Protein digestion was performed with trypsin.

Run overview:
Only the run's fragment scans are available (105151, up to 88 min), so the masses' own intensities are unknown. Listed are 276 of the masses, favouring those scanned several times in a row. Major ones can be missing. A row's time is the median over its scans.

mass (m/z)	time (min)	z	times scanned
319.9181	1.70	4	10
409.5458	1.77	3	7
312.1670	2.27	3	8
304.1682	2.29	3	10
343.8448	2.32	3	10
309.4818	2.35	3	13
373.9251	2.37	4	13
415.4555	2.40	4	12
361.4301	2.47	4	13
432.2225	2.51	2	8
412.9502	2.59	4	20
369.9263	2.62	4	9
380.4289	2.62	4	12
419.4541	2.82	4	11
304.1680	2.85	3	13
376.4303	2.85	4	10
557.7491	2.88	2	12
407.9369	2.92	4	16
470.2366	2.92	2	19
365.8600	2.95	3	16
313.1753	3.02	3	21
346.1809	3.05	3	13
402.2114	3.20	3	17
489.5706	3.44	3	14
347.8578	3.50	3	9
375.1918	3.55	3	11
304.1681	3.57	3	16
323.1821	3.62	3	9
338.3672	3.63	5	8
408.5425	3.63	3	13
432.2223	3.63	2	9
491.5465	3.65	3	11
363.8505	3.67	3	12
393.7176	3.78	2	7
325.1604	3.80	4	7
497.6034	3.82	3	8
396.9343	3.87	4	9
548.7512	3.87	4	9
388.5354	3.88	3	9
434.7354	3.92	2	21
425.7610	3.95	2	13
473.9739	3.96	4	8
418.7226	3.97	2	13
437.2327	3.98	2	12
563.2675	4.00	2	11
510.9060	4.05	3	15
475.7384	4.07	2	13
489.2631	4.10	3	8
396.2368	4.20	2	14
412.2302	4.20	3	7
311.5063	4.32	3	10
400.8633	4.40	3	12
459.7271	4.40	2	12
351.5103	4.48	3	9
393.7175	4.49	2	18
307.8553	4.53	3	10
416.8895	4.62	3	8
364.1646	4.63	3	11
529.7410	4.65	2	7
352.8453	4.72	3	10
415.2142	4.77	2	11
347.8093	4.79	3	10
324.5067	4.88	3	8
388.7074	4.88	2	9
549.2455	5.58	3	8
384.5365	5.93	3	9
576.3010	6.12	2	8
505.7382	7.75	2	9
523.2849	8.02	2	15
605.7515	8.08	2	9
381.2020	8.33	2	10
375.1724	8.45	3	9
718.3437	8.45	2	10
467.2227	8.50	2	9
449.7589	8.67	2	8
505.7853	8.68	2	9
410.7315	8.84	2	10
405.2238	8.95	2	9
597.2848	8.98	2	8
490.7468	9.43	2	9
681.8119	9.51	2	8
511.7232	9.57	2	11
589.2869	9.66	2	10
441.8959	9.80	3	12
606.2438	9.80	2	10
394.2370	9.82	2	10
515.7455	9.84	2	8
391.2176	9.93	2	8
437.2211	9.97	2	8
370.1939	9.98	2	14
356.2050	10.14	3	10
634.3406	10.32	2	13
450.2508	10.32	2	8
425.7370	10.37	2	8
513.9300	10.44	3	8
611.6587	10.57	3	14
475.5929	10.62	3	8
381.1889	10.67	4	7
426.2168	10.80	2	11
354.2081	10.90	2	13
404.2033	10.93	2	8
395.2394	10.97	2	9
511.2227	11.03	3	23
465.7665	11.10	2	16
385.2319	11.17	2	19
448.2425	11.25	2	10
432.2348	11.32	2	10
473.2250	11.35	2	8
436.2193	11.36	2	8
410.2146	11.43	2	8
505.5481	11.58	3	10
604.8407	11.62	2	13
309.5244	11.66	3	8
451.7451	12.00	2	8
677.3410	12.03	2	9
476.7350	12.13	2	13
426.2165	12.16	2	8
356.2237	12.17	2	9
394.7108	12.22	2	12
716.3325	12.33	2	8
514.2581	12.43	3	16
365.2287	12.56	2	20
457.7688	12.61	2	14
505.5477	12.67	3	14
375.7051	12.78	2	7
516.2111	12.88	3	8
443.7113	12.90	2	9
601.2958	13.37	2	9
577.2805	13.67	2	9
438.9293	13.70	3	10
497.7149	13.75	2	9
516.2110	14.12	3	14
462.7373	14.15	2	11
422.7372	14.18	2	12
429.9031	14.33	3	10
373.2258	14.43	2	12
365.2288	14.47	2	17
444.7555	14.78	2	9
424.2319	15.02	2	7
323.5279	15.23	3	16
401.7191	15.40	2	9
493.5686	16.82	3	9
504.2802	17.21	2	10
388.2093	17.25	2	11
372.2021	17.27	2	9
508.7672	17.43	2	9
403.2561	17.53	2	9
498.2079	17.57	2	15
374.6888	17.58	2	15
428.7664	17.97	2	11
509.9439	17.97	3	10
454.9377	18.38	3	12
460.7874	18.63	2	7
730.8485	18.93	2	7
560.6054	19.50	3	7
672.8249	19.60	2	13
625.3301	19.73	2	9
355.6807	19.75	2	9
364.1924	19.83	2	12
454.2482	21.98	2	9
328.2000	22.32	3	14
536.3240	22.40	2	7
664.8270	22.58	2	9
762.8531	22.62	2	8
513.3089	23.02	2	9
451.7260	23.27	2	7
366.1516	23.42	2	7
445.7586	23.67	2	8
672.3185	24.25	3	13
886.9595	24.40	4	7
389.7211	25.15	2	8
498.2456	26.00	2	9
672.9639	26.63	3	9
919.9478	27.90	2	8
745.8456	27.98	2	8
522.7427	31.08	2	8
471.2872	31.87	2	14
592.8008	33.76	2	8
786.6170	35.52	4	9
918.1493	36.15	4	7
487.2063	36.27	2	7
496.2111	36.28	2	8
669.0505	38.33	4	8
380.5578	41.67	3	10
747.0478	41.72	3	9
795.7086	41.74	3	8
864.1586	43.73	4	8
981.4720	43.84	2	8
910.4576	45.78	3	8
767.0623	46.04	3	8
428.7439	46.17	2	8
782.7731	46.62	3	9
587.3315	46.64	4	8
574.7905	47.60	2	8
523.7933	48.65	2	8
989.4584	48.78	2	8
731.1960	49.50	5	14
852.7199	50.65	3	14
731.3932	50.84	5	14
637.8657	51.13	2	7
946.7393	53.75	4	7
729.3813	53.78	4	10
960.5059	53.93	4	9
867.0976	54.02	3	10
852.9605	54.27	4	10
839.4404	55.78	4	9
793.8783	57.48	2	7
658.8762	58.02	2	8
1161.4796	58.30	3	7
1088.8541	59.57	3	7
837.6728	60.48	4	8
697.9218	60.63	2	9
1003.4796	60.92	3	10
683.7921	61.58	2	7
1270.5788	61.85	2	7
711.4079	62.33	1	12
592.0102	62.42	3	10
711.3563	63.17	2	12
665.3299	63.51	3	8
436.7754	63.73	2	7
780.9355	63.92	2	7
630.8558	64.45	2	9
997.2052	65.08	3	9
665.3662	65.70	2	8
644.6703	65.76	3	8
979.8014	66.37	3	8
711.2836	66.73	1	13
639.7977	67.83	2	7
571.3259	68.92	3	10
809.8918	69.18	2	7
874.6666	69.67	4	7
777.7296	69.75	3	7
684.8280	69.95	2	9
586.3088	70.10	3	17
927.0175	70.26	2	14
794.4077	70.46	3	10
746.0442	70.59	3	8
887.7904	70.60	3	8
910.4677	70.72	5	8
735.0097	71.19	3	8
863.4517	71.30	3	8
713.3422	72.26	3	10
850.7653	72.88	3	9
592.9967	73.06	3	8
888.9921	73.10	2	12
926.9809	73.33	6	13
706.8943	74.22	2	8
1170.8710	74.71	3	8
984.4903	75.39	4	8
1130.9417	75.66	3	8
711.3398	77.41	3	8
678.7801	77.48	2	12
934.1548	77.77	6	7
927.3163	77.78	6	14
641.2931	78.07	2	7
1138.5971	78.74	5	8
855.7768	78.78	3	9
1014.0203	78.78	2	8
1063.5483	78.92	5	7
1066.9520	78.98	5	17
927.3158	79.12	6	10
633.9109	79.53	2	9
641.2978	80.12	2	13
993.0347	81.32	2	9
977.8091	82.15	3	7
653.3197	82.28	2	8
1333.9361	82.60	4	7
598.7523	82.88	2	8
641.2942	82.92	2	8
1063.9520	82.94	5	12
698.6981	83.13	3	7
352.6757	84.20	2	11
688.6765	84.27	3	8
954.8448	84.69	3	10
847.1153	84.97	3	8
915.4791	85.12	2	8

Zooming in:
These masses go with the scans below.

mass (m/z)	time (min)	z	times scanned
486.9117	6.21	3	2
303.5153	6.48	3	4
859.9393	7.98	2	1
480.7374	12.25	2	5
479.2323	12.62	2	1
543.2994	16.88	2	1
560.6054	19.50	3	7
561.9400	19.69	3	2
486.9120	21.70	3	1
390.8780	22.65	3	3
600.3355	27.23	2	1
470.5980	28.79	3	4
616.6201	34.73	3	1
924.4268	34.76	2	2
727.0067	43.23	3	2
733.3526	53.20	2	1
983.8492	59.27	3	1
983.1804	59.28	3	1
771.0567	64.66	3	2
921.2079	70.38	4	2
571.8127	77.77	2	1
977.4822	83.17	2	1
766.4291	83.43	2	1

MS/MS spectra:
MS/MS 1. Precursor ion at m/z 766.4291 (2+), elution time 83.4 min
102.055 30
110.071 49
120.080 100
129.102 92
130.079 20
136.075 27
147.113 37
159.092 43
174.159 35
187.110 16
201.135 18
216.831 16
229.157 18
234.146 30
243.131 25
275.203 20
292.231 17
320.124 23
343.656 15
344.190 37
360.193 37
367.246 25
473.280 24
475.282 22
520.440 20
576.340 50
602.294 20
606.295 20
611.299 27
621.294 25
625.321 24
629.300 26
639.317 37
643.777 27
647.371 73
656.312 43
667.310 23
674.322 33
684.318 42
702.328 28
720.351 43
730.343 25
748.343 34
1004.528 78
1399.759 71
Leading candidate: no confident match

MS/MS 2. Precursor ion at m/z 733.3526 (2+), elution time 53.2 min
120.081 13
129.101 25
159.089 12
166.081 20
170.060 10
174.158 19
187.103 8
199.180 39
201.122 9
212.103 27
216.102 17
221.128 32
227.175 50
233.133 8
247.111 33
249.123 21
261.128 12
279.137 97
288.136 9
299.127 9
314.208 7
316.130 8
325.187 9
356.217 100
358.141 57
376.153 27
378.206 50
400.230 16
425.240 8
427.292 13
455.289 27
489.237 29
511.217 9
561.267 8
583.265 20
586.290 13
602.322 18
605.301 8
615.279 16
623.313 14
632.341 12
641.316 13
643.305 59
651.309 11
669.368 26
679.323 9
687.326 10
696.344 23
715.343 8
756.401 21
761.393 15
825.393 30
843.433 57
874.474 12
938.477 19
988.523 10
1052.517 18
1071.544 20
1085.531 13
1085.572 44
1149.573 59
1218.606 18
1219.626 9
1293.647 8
Leading candidate: WEPNLELFM(+15.99)NR selected as M+1
Confidence in the match: almost certain, 99%
Alternative assignments: none
Peak labels: {"y4": 583.265, "y5": 696.344, "y6": 825.393, "y7": 938.477, "y8": 1052.517, "y9": 1149.573, "b2": 316.130, "y5-NH3": 679.323, "y6-CH4SO": 761.393, "y7-CH4SO": 874.474, "y8-CH4SO": 988.523, "y9-CH4SO": 1085.572, "a2": 288.136, "F immonium": 120.081}

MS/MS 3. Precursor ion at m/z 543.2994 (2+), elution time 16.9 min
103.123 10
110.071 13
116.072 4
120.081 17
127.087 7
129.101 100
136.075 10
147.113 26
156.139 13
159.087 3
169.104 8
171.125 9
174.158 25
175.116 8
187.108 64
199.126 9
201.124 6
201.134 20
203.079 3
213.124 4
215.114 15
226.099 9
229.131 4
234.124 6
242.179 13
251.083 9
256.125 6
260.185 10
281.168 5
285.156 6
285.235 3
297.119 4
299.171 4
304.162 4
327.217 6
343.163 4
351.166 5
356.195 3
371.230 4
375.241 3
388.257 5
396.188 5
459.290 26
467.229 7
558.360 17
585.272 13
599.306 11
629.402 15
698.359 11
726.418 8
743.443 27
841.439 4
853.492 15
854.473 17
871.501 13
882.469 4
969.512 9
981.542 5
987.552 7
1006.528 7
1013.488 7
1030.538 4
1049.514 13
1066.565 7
Leading candidate: DVQNAVAQIK
Confidence in the match: almost certain, 99%
Alternative assignments: none
Peak labels: {"y1": 147.113, "y3": 388.257, "y4": 459.290, "y5": 558.360, "y6": 629.402, "y7": 743.443, "y8": 871.501, "b3": 343.163, "b7": 698.359, "y1-H2O": 129.101, "y3-NH3": 371.230, "y7-NH3": 726.418, "y8-NH3": 854.473, "a2": 187.108, "NAV internal": 285.156, "VAQ internal": 299.171, "NAVA internal": 356.195}

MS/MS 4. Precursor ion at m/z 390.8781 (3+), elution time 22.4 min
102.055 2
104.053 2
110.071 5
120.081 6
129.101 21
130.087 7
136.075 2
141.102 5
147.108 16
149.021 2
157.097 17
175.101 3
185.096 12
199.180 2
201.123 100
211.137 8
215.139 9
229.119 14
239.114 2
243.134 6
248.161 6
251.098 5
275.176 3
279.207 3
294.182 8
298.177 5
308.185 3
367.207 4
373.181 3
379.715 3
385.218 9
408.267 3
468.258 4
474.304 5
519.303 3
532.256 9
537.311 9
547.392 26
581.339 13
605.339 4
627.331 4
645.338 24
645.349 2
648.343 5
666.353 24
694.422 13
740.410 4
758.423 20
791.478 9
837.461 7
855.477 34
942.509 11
Leading candidate: DLSPLLM(+15.99)HTK
Confidence in the match: almost certain, 99%
Alternative assignments: none
Peak labels: {"y2": 248.161, "y3": 385.218, "y4": 532.256, "y5": 645.338, "y6": 758.423, "y6 2+": 379.715, "y7": 855.477, "y8": 942.509, "b2": 229.119, "y1-H2O": 129.101, "y1-NH3": 130.087, "y3-H2O": 367.207, "y4-CH4SO": 468.258, "y5-CH4SO": 581.339, "y5-H2O": 627.331, "y6-CH4SO": 694.422, "y6-H2O": 740.410, "y7-CH4SO": 791.478, "y7-H2O": 837.461, "a2": 201.123, "HT internal": 239.114, "LSP internal": 298.177, "M immonium": 104.053, "H immonium": 110.071}

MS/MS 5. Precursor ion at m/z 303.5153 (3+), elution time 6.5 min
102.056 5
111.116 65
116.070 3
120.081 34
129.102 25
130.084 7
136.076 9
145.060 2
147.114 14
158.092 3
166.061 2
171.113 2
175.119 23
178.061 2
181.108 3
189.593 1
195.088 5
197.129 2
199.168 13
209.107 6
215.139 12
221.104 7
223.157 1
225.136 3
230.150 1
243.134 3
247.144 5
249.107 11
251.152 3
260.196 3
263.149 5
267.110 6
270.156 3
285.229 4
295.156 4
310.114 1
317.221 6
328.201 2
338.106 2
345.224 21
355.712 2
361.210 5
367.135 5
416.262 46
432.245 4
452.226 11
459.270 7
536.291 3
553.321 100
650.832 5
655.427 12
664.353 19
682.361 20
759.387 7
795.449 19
Leading candidate: LLEHIQR
Confidence in the match: less likely, 30%
Alternative assignments: LLEHLQR - less likely, 30%; ILEHLQR - less likely, 30%
These differ only by I and L, which have the same mass.
Peak labels under the best match: {"y1": 175.119, "y3": 416.262, "y4": 553.321, "y5": 682.361, "y6": 795.449, "b4 2+": 247.144, "y1-NH3": 158.092, "y4-NH3": 536.291, "y5-H2O": 664.353, "LE-CO internal": 215.139, "HI-CO internal": 223.157, "LE internal": 243.134, "HI internal": 251.152, "EH internal": 267.110, "E immonium": 102.056}

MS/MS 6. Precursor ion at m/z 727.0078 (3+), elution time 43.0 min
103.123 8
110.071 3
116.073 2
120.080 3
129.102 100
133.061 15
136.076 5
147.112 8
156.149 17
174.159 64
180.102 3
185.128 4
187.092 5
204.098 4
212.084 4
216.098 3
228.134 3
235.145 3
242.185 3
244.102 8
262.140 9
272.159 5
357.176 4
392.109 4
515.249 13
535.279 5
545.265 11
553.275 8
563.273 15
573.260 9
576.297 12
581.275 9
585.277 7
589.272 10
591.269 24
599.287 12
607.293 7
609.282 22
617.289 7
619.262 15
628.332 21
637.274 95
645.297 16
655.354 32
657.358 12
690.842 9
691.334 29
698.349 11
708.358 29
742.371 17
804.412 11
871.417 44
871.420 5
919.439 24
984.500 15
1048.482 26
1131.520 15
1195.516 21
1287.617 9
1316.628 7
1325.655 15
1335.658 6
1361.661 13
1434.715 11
Leading candidate: KN(+0.98)EAAINEIM(+15.99)EDLDTNVDK
Confidence in the match: highly likely, 95%
Alternative assignments: none
Peak labels: {"y1": 147.112, "y2": 262.140, "y5": 576.297, "y6": 691.334, "y7": 804.412, "y8": 919.439, "y9": 1048.482, "y10": 1195.516, "b3 2+": 187.092, "b5": 515.249, "b6": 628.332, "b7": 742.371, "b8": 871.417, "b9": 984.500, "y1-H2O": 129.102, "y10-CH4SO": 1131.520, "INE internal": 357.176}

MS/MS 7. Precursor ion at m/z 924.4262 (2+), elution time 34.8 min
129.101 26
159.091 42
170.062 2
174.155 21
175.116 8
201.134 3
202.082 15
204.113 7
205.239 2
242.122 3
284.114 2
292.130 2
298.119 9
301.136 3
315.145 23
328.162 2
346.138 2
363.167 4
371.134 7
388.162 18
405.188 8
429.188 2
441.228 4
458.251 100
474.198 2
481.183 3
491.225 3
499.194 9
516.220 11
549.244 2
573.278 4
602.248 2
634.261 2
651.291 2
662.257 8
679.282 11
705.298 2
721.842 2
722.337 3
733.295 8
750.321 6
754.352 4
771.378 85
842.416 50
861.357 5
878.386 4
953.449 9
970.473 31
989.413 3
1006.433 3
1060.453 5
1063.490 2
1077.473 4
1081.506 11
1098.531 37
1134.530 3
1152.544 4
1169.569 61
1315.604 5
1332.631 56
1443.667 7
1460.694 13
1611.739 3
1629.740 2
Leading candidate: SNWQYAQQAPTDPWR
Confidence in the match: almost certain, 99%
Alternative assignments: none
Peak labels: {"y3": 458.251, "y4": 573.278, "y6": 771.378, "y7": 842.416, "y8": 970.473, "y9": 1098.531, "y10": 1169.569, "y11": 1332.631, "y12": 1460.694, "b2": 202.082, "b3": 388.162, "b4": 516.220, "b5": 679.282, "b6": 750.321, "b7": 878.386, "b8": 1006.433, "b9": 1077.473, "y3-NH3": 441.228, "y6-NH3": 754.352, "y8-NH3": 953.449, "y9-NH3": 1081.506, "y10-NH3": 1152.544, "y11-NH3": 1315.604, "y12-NH3": 1443.667, "y12-H2O 2+": 721.842, "y12-NH3 2+": 722.337, "y13-NH3": 1629.740, "b3-NH3": 371.134, "b4-NH3": 499.194, "b5-NH3": 662.257, "b6-NH3": 733.295, "b7-NH3": 861.357, "b8-NH3": 989.413, "b9-NH3": 1060.453, "a5": 651.291, "QY internal": 292.130, "WQ internal": 315.145, "AQQ internal": 328.162, "QYA internal": 363.167, "NWQ internal": 429.188, "QYAQ internal": 491.225, "WQYA internal": 549.244, "W immonium": 159.091}

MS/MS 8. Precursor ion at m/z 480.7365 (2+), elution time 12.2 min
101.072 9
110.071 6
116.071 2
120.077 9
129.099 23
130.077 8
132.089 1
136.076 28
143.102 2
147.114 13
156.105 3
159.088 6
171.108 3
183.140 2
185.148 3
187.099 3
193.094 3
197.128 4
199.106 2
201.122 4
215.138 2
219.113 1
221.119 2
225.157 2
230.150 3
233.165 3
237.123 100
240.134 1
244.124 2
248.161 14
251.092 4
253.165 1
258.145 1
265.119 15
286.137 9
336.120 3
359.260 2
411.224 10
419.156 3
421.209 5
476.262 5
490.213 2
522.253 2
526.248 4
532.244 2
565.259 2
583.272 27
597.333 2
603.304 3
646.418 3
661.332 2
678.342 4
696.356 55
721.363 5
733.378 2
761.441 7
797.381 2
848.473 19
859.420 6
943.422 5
Leading candidate: TYLGDYTK
Confidence in the match: almost certain, 99%
Alternative assignments: none
Peak labels: {"y1": 147.114, "y2": 248.161, "y3": 411.224, "y4": 526.248, "y5": 583.272, "y6": 696.356, "y7": 859.420, "b2": 265.119, "y2-H2O": 230.150, "y5-H2O": 565.259, "y6-H2O": 678.342, "y7-H2O 2+": 421.209, "b5-H2O": 532.244, "a2": 237.123, "LGD internal": 286.137, "GDY internal": 336.120, "Y immonium": 136.076}

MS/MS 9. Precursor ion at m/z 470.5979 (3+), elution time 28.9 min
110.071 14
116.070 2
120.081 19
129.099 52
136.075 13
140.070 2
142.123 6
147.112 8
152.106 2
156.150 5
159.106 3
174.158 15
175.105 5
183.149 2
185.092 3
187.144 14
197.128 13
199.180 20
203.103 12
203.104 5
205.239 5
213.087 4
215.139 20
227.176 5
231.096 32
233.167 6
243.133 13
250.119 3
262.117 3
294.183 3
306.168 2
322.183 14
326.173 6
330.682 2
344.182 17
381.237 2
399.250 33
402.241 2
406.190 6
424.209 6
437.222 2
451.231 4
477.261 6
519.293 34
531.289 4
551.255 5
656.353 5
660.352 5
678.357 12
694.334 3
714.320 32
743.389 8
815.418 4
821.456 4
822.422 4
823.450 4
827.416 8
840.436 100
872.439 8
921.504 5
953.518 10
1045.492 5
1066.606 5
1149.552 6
Leading candidate: ITELLPSHPQFK
Confidence in the match: almost certain, 99%
Alternative assignments: none
Peak labels: {"y1": 147.112, "y2": 294.183, "y4": 519.293, "y5": 656.353, "y6": 743.389, "y7": 840.436, "y8": 953.518, "y8 2+": 477.261, "y9": 1066.606, "b2": 215.139, "b3": 344.182, "y7-H2O": 822.422, "b2-H2O": 197.128, "b3-H2O": 326.173, "a2": 187.144, "PS internal": 185.092, "LL-CO internal": 199.180, "TE-CO internal": 203.103, "TE-H2O internal": 213.087, "LL internal": 227.176, "TE internal": 231.096, "EL internal": 243.133, "PSHPQF internal": 694.334, "H immonium": 110.071, "F immonium": 120.081}

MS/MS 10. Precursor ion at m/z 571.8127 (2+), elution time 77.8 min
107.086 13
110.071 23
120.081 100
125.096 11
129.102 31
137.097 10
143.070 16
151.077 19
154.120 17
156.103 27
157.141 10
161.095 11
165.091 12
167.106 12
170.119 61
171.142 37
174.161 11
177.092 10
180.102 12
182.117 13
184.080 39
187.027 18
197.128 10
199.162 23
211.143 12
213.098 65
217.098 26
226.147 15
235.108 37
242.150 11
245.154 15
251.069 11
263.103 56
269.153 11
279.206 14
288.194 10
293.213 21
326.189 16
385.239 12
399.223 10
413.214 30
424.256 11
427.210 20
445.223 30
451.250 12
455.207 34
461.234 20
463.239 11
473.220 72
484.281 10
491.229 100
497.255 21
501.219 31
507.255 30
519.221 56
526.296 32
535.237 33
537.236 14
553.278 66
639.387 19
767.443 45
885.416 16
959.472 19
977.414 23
Leading candidate: FDLGALLSLHG
Confidence in the match: almost certain, 99%
Alternative assignments: none
Peak labels: {"y2": 213.098, "y3": 326.189, "y4": 413.214, "y5": 526.296, "y6": 639.387, "y8": 767.443, "b2": 263.103, "a2": 235.108, "LGA internal": 242.150, "H immonium": 110.071, "F immonium": 120.081}

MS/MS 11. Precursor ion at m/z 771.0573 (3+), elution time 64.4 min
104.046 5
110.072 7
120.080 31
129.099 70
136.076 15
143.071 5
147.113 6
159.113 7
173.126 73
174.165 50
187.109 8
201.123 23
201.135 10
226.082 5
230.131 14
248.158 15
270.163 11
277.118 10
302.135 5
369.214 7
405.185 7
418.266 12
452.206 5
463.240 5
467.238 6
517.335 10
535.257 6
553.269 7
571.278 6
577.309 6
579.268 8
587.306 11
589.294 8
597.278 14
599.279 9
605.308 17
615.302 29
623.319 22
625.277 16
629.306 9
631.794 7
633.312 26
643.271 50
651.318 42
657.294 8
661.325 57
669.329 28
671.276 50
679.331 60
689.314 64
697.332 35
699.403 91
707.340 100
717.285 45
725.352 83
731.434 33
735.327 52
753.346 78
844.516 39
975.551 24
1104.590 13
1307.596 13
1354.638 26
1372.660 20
Leading candidate: TVSVDSVFEQNEMIDVVAVTK selected as M+1
Confidence in the match: almost certain, 98%
Alternative assignments: none
Peak labels: {"y1": 147.113, "y2": 248.158, "y4": 418.266, "y5": 517.335, "y7": 731.434, "y8": 844.516, "y9": 975.551, "y10": 1104.590, "b2": 201.123, "b6": 589.294, "b4-H2O": 369.214, "b6-H2O": 571.278, "a2": 173.126, "F immonium": 120.080}

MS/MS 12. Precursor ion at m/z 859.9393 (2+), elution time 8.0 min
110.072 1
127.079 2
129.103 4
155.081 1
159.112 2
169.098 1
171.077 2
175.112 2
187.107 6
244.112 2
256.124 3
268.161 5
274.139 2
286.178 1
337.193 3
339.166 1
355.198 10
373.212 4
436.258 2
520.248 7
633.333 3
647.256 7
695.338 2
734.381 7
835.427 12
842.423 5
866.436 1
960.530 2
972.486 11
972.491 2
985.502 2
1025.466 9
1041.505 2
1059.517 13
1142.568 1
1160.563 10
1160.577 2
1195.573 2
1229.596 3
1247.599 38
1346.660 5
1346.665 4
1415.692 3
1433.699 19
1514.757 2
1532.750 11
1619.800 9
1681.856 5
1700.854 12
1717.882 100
Leading candidate: VSVSVSTSHTTISGGGSR
Confidence in the match: almost certain, 99%
Alternative assignments: none
Peak labels: {"y6": 520.248, "y7": 633.333, "y8": 734.381, "y9": 835.427, "y10": 972.486, "y11": 1059.517, "y12": 1160.563, "y13": 1247.599, "y14": 1346.665, "y15": 1433.699, "y16": 1532.750, "y17": 1619.800, "b2": 187.107, "b3": 286.178, "b4": 373.212, "b10": 985.502, "y11-H2O": 1041.505, "y12-H2O": 1142.568, "y13-H2O": 1229.596, "y15-H2O": 1415.692, "y16-H2O": 1514.757, "b2-H2O": 169.098, "b4-H2O": 355.198, "b9-H2O": 866.436, "a2": 159.112, "SVS internal": 274.139, "H immonium": 110.072}

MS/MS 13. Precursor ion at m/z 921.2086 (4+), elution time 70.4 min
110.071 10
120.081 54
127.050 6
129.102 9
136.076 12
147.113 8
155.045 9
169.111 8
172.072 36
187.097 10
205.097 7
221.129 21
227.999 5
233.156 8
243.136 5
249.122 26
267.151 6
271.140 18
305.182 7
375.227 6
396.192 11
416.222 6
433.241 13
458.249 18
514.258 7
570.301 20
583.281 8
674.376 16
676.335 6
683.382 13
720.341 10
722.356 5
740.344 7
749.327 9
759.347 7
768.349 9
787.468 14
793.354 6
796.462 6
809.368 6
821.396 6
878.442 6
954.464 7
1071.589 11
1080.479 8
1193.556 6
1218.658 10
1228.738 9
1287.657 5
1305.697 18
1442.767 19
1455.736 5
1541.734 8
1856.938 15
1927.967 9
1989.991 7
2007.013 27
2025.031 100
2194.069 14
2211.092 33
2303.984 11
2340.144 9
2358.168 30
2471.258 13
Leading candidate: GNVFANYSTGSILFGEPATNAQHSFFQLLHQGTK
Confidence in the match: more likely than not, 80%
Alternative assignments: GNVFANYSTGSILFGEPATNAQHSFFQLIHQGTK - less likely, 15%
These differ only by I and L, which have the same mass.
Peak labels under the best match: {"y1": 147.113, "y3": 305.182, "y4": 433.241, "y5": 570.301, "y6": 683.382, "y7": 796.462, "y9": 1071.589, "y10": 1218.658, "y11": 1305.697, "y12": 1442.767, "y15 2+": 878.442, "y16": 1856.938, "y17": 1927.967, "y18": 2025.031, "y20": 2211.092, "y21": 2358.168, "y22": 2471.258, "b2": 172.072, "b3": 271.140, "y1-H2O": 129.102, "y18-H2O": 2007.013, "y20-NH3": 2194.069, "y21-H2O": 2340.144, "b2-NH3": 155.045, "b7-NH3": 749.327, "b11-H2O": 1080.479, "b12-H2O": 1193.556, "FG internal": 205.097, "PATNAQ internal": 583.281, "H immonium": 110.071, "F immonium": 120.081, "Y immonium": 136.076}

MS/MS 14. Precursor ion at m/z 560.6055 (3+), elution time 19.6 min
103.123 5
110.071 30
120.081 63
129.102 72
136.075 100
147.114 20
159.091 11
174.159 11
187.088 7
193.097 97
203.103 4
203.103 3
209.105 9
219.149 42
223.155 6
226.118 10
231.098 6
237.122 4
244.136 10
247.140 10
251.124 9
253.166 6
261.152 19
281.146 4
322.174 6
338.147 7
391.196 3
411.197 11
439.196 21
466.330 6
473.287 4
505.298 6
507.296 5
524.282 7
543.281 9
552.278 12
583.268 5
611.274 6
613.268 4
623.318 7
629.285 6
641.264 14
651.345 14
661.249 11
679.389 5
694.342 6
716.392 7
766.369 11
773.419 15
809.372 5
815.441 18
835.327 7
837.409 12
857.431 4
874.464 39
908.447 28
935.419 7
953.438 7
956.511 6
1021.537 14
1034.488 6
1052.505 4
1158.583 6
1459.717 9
Leading candidate: GYTEAHIAADGSVFNK
Confidence in the match: almost certain, 99%
Alternative assignments: none
Peak labels: {"y1": 147.114, "y2": 261.152, "y4": 507.296, "y6": 651.345, "y7": 766.369, "y8": 837.409, "y9": 908.447, "y10": 1021.537, "y11": 1158.583, "y14": 1459.717, "y1-H2O": 129.102, "y3-NH3": 391.196, "b6-H2O": 641.264, "a2": 193.097, "TE-CO internal": 203.103, "AH internal": 209.105, "TE internal": 231.098, "EAH internal": 338.147, "TEAH internal": 439.196, "H immonium": 110.071, "F immonium": 120.081, "Y immonium": 136.075}

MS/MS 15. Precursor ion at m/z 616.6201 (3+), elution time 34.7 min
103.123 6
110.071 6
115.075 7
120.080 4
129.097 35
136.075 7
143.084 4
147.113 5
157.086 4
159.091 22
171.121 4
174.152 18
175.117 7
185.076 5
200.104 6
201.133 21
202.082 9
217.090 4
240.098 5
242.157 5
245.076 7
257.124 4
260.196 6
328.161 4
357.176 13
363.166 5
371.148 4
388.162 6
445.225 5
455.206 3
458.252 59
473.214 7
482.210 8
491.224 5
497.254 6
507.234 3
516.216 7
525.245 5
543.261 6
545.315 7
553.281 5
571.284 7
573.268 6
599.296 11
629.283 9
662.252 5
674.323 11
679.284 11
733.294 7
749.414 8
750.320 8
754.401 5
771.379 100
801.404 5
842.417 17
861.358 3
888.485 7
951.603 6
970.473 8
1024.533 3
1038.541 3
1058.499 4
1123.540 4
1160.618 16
The same neutral mass as scan 7, at another charge and at about the same time. Recurring here: that scan's b3, b4, b5, b6, y3, y6, y7 and y8.
Leading candidate: SNWQYAQQAPTDPWR
Confidence in the match: almost certain, 99%
Alternative assignments: none
Peak labels: {"y1": 175.117, "y3": 458.252, "y5": 674.323, "y6": 771.379, "y7": 842.417, "y8": 970.473, "b2": 202.082, "b3": 388.162, "b4": 516.216, "b5": 679.284, "b6": 750.320, "b5-NH3": 662.252, "b6-NH3": 733.294, "b7-NH3": 861.358, "AQ internal": 200.104, "QQ internal": 257.124, "AQQ internal": 328.161, "QYA internal": 363.166, "QYAQ internal": 491.224, "Y immonium": 136.075, "W immonium": 159.091}

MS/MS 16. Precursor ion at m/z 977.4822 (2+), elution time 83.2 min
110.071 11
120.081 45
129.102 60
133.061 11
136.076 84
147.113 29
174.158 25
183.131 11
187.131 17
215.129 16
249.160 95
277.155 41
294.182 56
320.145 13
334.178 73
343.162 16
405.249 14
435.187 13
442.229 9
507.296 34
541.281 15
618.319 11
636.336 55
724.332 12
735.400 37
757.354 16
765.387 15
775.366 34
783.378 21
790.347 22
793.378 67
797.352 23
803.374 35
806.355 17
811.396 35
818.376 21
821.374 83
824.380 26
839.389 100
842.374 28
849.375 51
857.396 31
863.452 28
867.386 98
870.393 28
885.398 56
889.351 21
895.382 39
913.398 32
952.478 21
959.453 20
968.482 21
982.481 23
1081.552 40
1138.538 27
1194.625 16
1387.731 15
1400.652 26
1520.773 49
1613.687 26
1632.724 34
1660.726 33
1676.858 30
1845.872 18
Leading candidate: no confident match

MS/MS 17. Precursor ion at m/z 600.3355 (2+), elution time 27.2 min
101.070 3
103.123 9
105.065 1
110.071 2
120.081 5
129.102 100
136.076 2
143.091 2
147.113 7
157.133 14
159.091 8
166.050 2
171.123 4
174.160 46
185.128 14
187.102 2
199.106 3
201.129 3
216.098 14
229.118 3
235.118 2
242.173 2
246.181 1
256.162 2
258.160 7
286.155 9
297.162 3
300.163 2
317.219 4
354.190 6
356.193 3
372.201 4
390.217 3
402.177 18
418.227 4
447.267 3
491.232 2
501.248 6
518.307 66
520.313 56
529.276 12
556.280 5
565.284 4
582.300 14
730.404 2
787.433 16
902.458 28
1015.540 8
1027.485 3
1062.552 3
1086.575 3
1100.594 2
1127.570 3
Leading candidate: LAIDGGDGAIAVK
Confidence in the match: almost certain, 99%
Alternative assignments: none
Peak labels: {"y1": 147.113, "y2": 246.181, "y3": 317.219, "y8": 730.404, "y9": 787.433, "y10": 902.458, "y11": 1015.540, "y12": 1086.575, "b2": 185.128, "y1-H2O": 129.102, "a2": 157.133}

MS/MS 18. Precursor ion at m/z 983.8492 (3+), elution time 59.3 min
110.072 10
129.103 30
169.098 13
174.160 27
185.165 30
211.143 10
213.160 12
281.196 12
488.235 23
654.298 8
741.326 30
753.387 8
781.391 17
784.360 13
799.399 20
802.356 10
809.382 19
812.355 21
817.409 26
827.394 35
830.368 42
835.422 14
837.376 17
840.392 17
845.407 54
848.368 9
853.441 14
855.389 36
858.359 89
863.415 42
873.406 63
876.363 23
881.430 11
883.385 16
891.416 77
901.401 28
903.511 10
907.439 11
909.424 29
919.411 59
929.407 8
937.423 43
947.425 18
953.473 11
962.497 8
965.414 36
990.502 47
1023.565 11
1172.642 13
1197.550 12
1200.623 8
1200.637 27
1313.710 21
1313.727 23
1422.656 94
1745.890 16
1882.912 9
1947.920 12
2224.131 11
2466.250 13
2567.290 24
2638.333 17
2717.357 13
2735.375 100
Leading candidate: IVPATNQVELHPLLPQDELVSFCQEK selected as M+2
Confidence in the match: almost certain, 98%
Alternative assignments: none
Peak labels: {"y5": 654.298, "y6": 741.326, "y7": 840.392, "y8": 953.473, "y10": 1197.550, "y12": 1422.656, "y15": 1745.890, "y16": 1882.912, "y19": 2224.131, "y21": 2466.250, "y22": 2567.290, "y23": 2638.333, "y24": 2735.375, "b2": 213.160, "y1-H2O": 129.103, "y24-H2O": 2717.357, "a2": 185.165, "H immonium": 110.072}

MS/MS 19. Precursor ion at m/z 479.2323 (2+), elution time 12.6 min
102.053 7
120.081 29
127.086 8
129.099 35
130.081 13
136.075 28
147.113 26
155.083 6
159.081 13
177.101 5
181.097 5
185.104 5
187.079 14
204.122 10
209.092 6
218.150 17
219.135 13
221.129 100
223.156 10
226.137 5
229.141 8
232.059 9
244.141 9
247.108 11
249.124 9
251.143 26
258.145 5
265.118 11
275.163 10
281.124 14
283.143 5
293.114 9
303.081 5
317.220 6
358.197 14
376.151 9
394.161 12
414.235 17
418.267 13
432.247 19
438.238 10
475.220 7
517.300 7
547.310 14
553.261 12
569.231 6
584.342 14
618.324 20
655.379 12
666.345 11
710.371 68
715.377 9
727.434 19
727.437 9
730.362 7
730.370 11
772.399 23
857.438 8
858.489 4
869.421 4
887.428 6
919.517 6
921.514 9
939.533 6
Leading candidate: none found
Some peaks fit a peptide that may have been co-isolated: TFYETVAK (2+), giving y1 147.113, y2 218.150, b2 249.124, y3 317.220, y4 418.267, y5 547.310, y6 710.371, y7 857.438

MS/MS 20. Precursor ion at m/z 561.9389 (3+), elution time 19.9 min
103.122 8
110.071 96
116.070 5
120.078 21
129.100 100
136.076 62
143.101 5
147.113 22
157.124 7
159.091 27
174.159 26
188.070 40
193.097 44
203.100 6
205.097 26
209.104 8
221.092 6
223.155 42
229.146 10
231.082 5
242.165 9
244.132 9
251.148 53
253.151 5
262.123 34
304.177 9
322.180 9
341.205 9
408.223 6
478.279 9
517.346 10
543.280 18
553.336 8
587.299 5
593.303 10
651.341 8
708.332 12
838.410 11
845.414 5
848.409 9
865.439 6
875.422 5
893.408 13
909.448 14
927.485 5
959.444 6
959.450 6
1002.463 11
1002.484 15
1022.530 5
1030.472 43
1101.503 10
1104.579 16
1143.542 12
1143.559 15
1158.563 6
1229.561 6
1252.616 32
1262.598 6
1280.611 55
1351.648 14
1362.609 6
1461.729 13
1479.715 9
Leading candidate: HLAGVDDQGHLHAAGW
Confidence in the match: almost certain, 99%
Alternative assignments: none
Peak labels: {"y1": 205.097, "y2": 262.123, "y8": 848.409, "y13": 1362.609, "b2": 251.148, "b5": 478.279, "b6": 593.303, "b7": 708.332, "b9": 893.408, "b10": 1030.472, "b11": 1143.559, "b12": 1280.611, "b13": 1351.648, "b15": 1479.715, "y9-NH3": 959.450, "b3-H2O": 304.177, "b12-H2O": 1262.598, "a2": 223.155, "a12": 1252.616, "HA internal": 209.104, "H immonium": 110.071, "W immonium": 159.091}

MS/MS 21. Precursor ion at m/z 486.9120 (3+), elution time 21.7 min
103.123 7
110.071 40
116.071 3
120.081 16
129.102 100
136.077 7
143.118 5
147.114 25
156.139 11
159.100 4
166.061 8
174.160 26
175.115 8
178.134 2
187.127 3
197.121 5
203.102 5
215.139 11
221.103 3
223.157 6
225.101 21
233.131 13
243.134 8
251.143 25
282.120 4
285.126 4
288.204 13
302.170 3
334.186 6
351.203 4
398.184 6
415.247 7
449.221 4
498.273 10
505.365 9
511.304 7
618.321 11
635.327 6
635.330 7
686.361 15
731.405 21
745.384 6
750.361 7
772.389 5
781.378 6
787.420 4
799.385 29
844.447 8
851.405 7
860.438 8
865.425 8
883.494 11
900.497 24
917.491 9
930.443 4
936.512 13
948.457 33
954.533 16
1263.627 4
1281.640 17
Leading candidate: LHM(+15.99)LPTDHFGFK
Confidence in the match: highly likely, 95%
Alternative assignments: none
Peak labels: {"y1": 147.114, "y3": 351.203, "y4": 498.273, "y5": 635.330, "y6": 750.361, "y7": 851.405, "y8": 948.457, "y11 3+": 449.221, "b3": 398.184, "y1-H2O": 129.102, "y8-H2O": 930.443, "y11-CH4SO": 1281.640, "b3-CH4SO": 334.186, "a2": 223.157, "H immonium": 110.071, "F immonium": 120.081}

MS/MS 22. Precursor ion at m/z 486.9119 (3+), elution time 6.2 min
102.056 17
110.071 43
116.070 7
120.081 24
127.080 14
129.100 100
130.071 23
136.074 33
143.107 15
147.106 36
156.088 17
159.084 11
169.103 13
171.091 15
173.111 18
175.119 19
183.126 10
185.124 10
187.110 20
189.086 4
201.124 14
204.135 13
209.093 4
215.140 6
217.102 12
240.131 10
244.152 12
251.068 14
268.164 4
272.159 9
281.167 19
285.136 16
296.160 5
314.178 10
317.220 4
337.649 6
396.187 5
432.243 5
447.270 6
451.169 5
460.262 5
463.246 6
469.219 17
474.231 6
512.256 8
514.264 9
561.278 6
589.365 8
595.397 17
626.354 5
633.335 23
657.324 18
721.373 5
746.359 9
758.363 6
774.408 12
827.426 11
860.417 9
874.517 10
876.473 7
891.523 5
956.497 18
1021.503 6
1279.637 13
Leading candidate: FFTLSAENIEER selected as M+3
Confidence in the match: about even, 45%
Alternative assignments: EKGGDPTFIHTEK - less likely, 20%
Different peptides fit this precursor.
Peak labels under the best match: {"y1": 175.119, "y3 2+": 217.102, "y7": 860.417, "y8 2+": 474.231, "b3": 396.187, "E immonium": 102.056, "F immonium": 120.081}

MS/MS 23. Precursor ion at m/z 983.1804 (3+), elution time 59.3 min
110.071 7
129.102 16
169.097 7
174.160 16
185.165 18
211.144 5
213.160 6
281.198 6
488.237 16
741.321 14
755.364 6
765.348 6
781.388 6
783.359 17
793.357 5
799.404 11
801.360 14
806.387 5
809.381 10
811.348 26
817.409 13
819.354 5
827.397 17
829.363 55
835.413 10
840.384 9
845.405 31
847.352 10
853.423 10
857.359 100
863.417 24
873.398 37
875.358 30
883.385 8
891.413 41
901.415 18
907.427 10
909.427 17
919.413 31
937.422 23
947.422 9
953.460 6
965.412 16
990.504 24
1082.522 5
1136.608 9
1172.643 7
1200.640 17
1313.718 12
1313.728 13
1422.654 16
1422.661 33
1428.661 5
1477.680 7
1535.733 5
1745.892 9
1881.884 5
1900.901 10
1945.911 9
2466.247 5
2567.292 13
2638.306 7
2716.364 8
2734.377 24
Leading candidate: IVPATNQVELHPLLPQDELVSFCQEK
Confidence in the match: highly likely, 90%
Alternative assignments: none
Peak labels: {"y6": 741.321, "y7": 840.384, "y8": 953.460, "y9": 1082.522, "y12": 1422.654, "y13": 1535.733, "y15": 1745.892, "y21": 2466.247, "y22": 2567.292, "y23": 2638.306, "b2": 213.160, "y1-H2O": 129.102, "a2": 185.165, "H immonium": 110.071}

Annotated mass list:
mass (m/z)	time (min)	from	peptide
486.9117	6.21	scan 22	FFTLSAENIEER selected as M+3 (only a guess)
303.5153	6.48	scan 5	LLEHIQR (I or L uncertain)
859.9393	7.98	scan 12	VSVSVSTSHTTISGGGSR
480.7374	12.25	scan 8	TYLGDYTK
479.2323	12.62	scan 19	unknown
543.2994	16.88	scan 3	DVQNAVAQIK
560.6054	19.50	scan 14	GYTEAHIAADGSVFNK
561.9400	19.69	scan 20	HLAGVDDQGHLHAAGW
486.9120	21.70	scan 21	LHM(+15.99)LPTDHFGFK
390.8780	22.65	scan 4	DLSPLLM(+15.99)HTK
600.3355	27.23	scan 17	LAIDGGDGAIAVK
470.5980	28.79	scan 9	ITELLPSHPQFK
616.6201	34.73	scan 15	SNWQYAQQAPTDPWR
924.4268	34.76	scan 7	SNWQYAQQAPTDPWR
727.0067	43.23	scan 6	KN(+0.98)EAAINEIM(+15.99)EDLDTNVDK
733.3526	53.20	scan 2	WEPNLELFM(+15.99)NR selected as M+1
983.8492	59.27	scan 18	IVPATNQVELHPLLPQDELVSFCQEK selected as M+2
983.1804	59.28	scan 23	IVPATNQVELHPLLPQDELVSFCQEK
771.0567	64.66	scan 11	TVSVDSVFEQNEMIDVVAVTK selected as M+1
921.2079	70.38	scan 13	GNVFANYSTGSILFGEPATNAQHSFFQLLHQGTK (I or L uncertain)
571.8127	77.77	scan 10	FDLGALLSLHG
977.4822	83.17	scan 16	unknown
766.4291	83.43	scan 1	unknown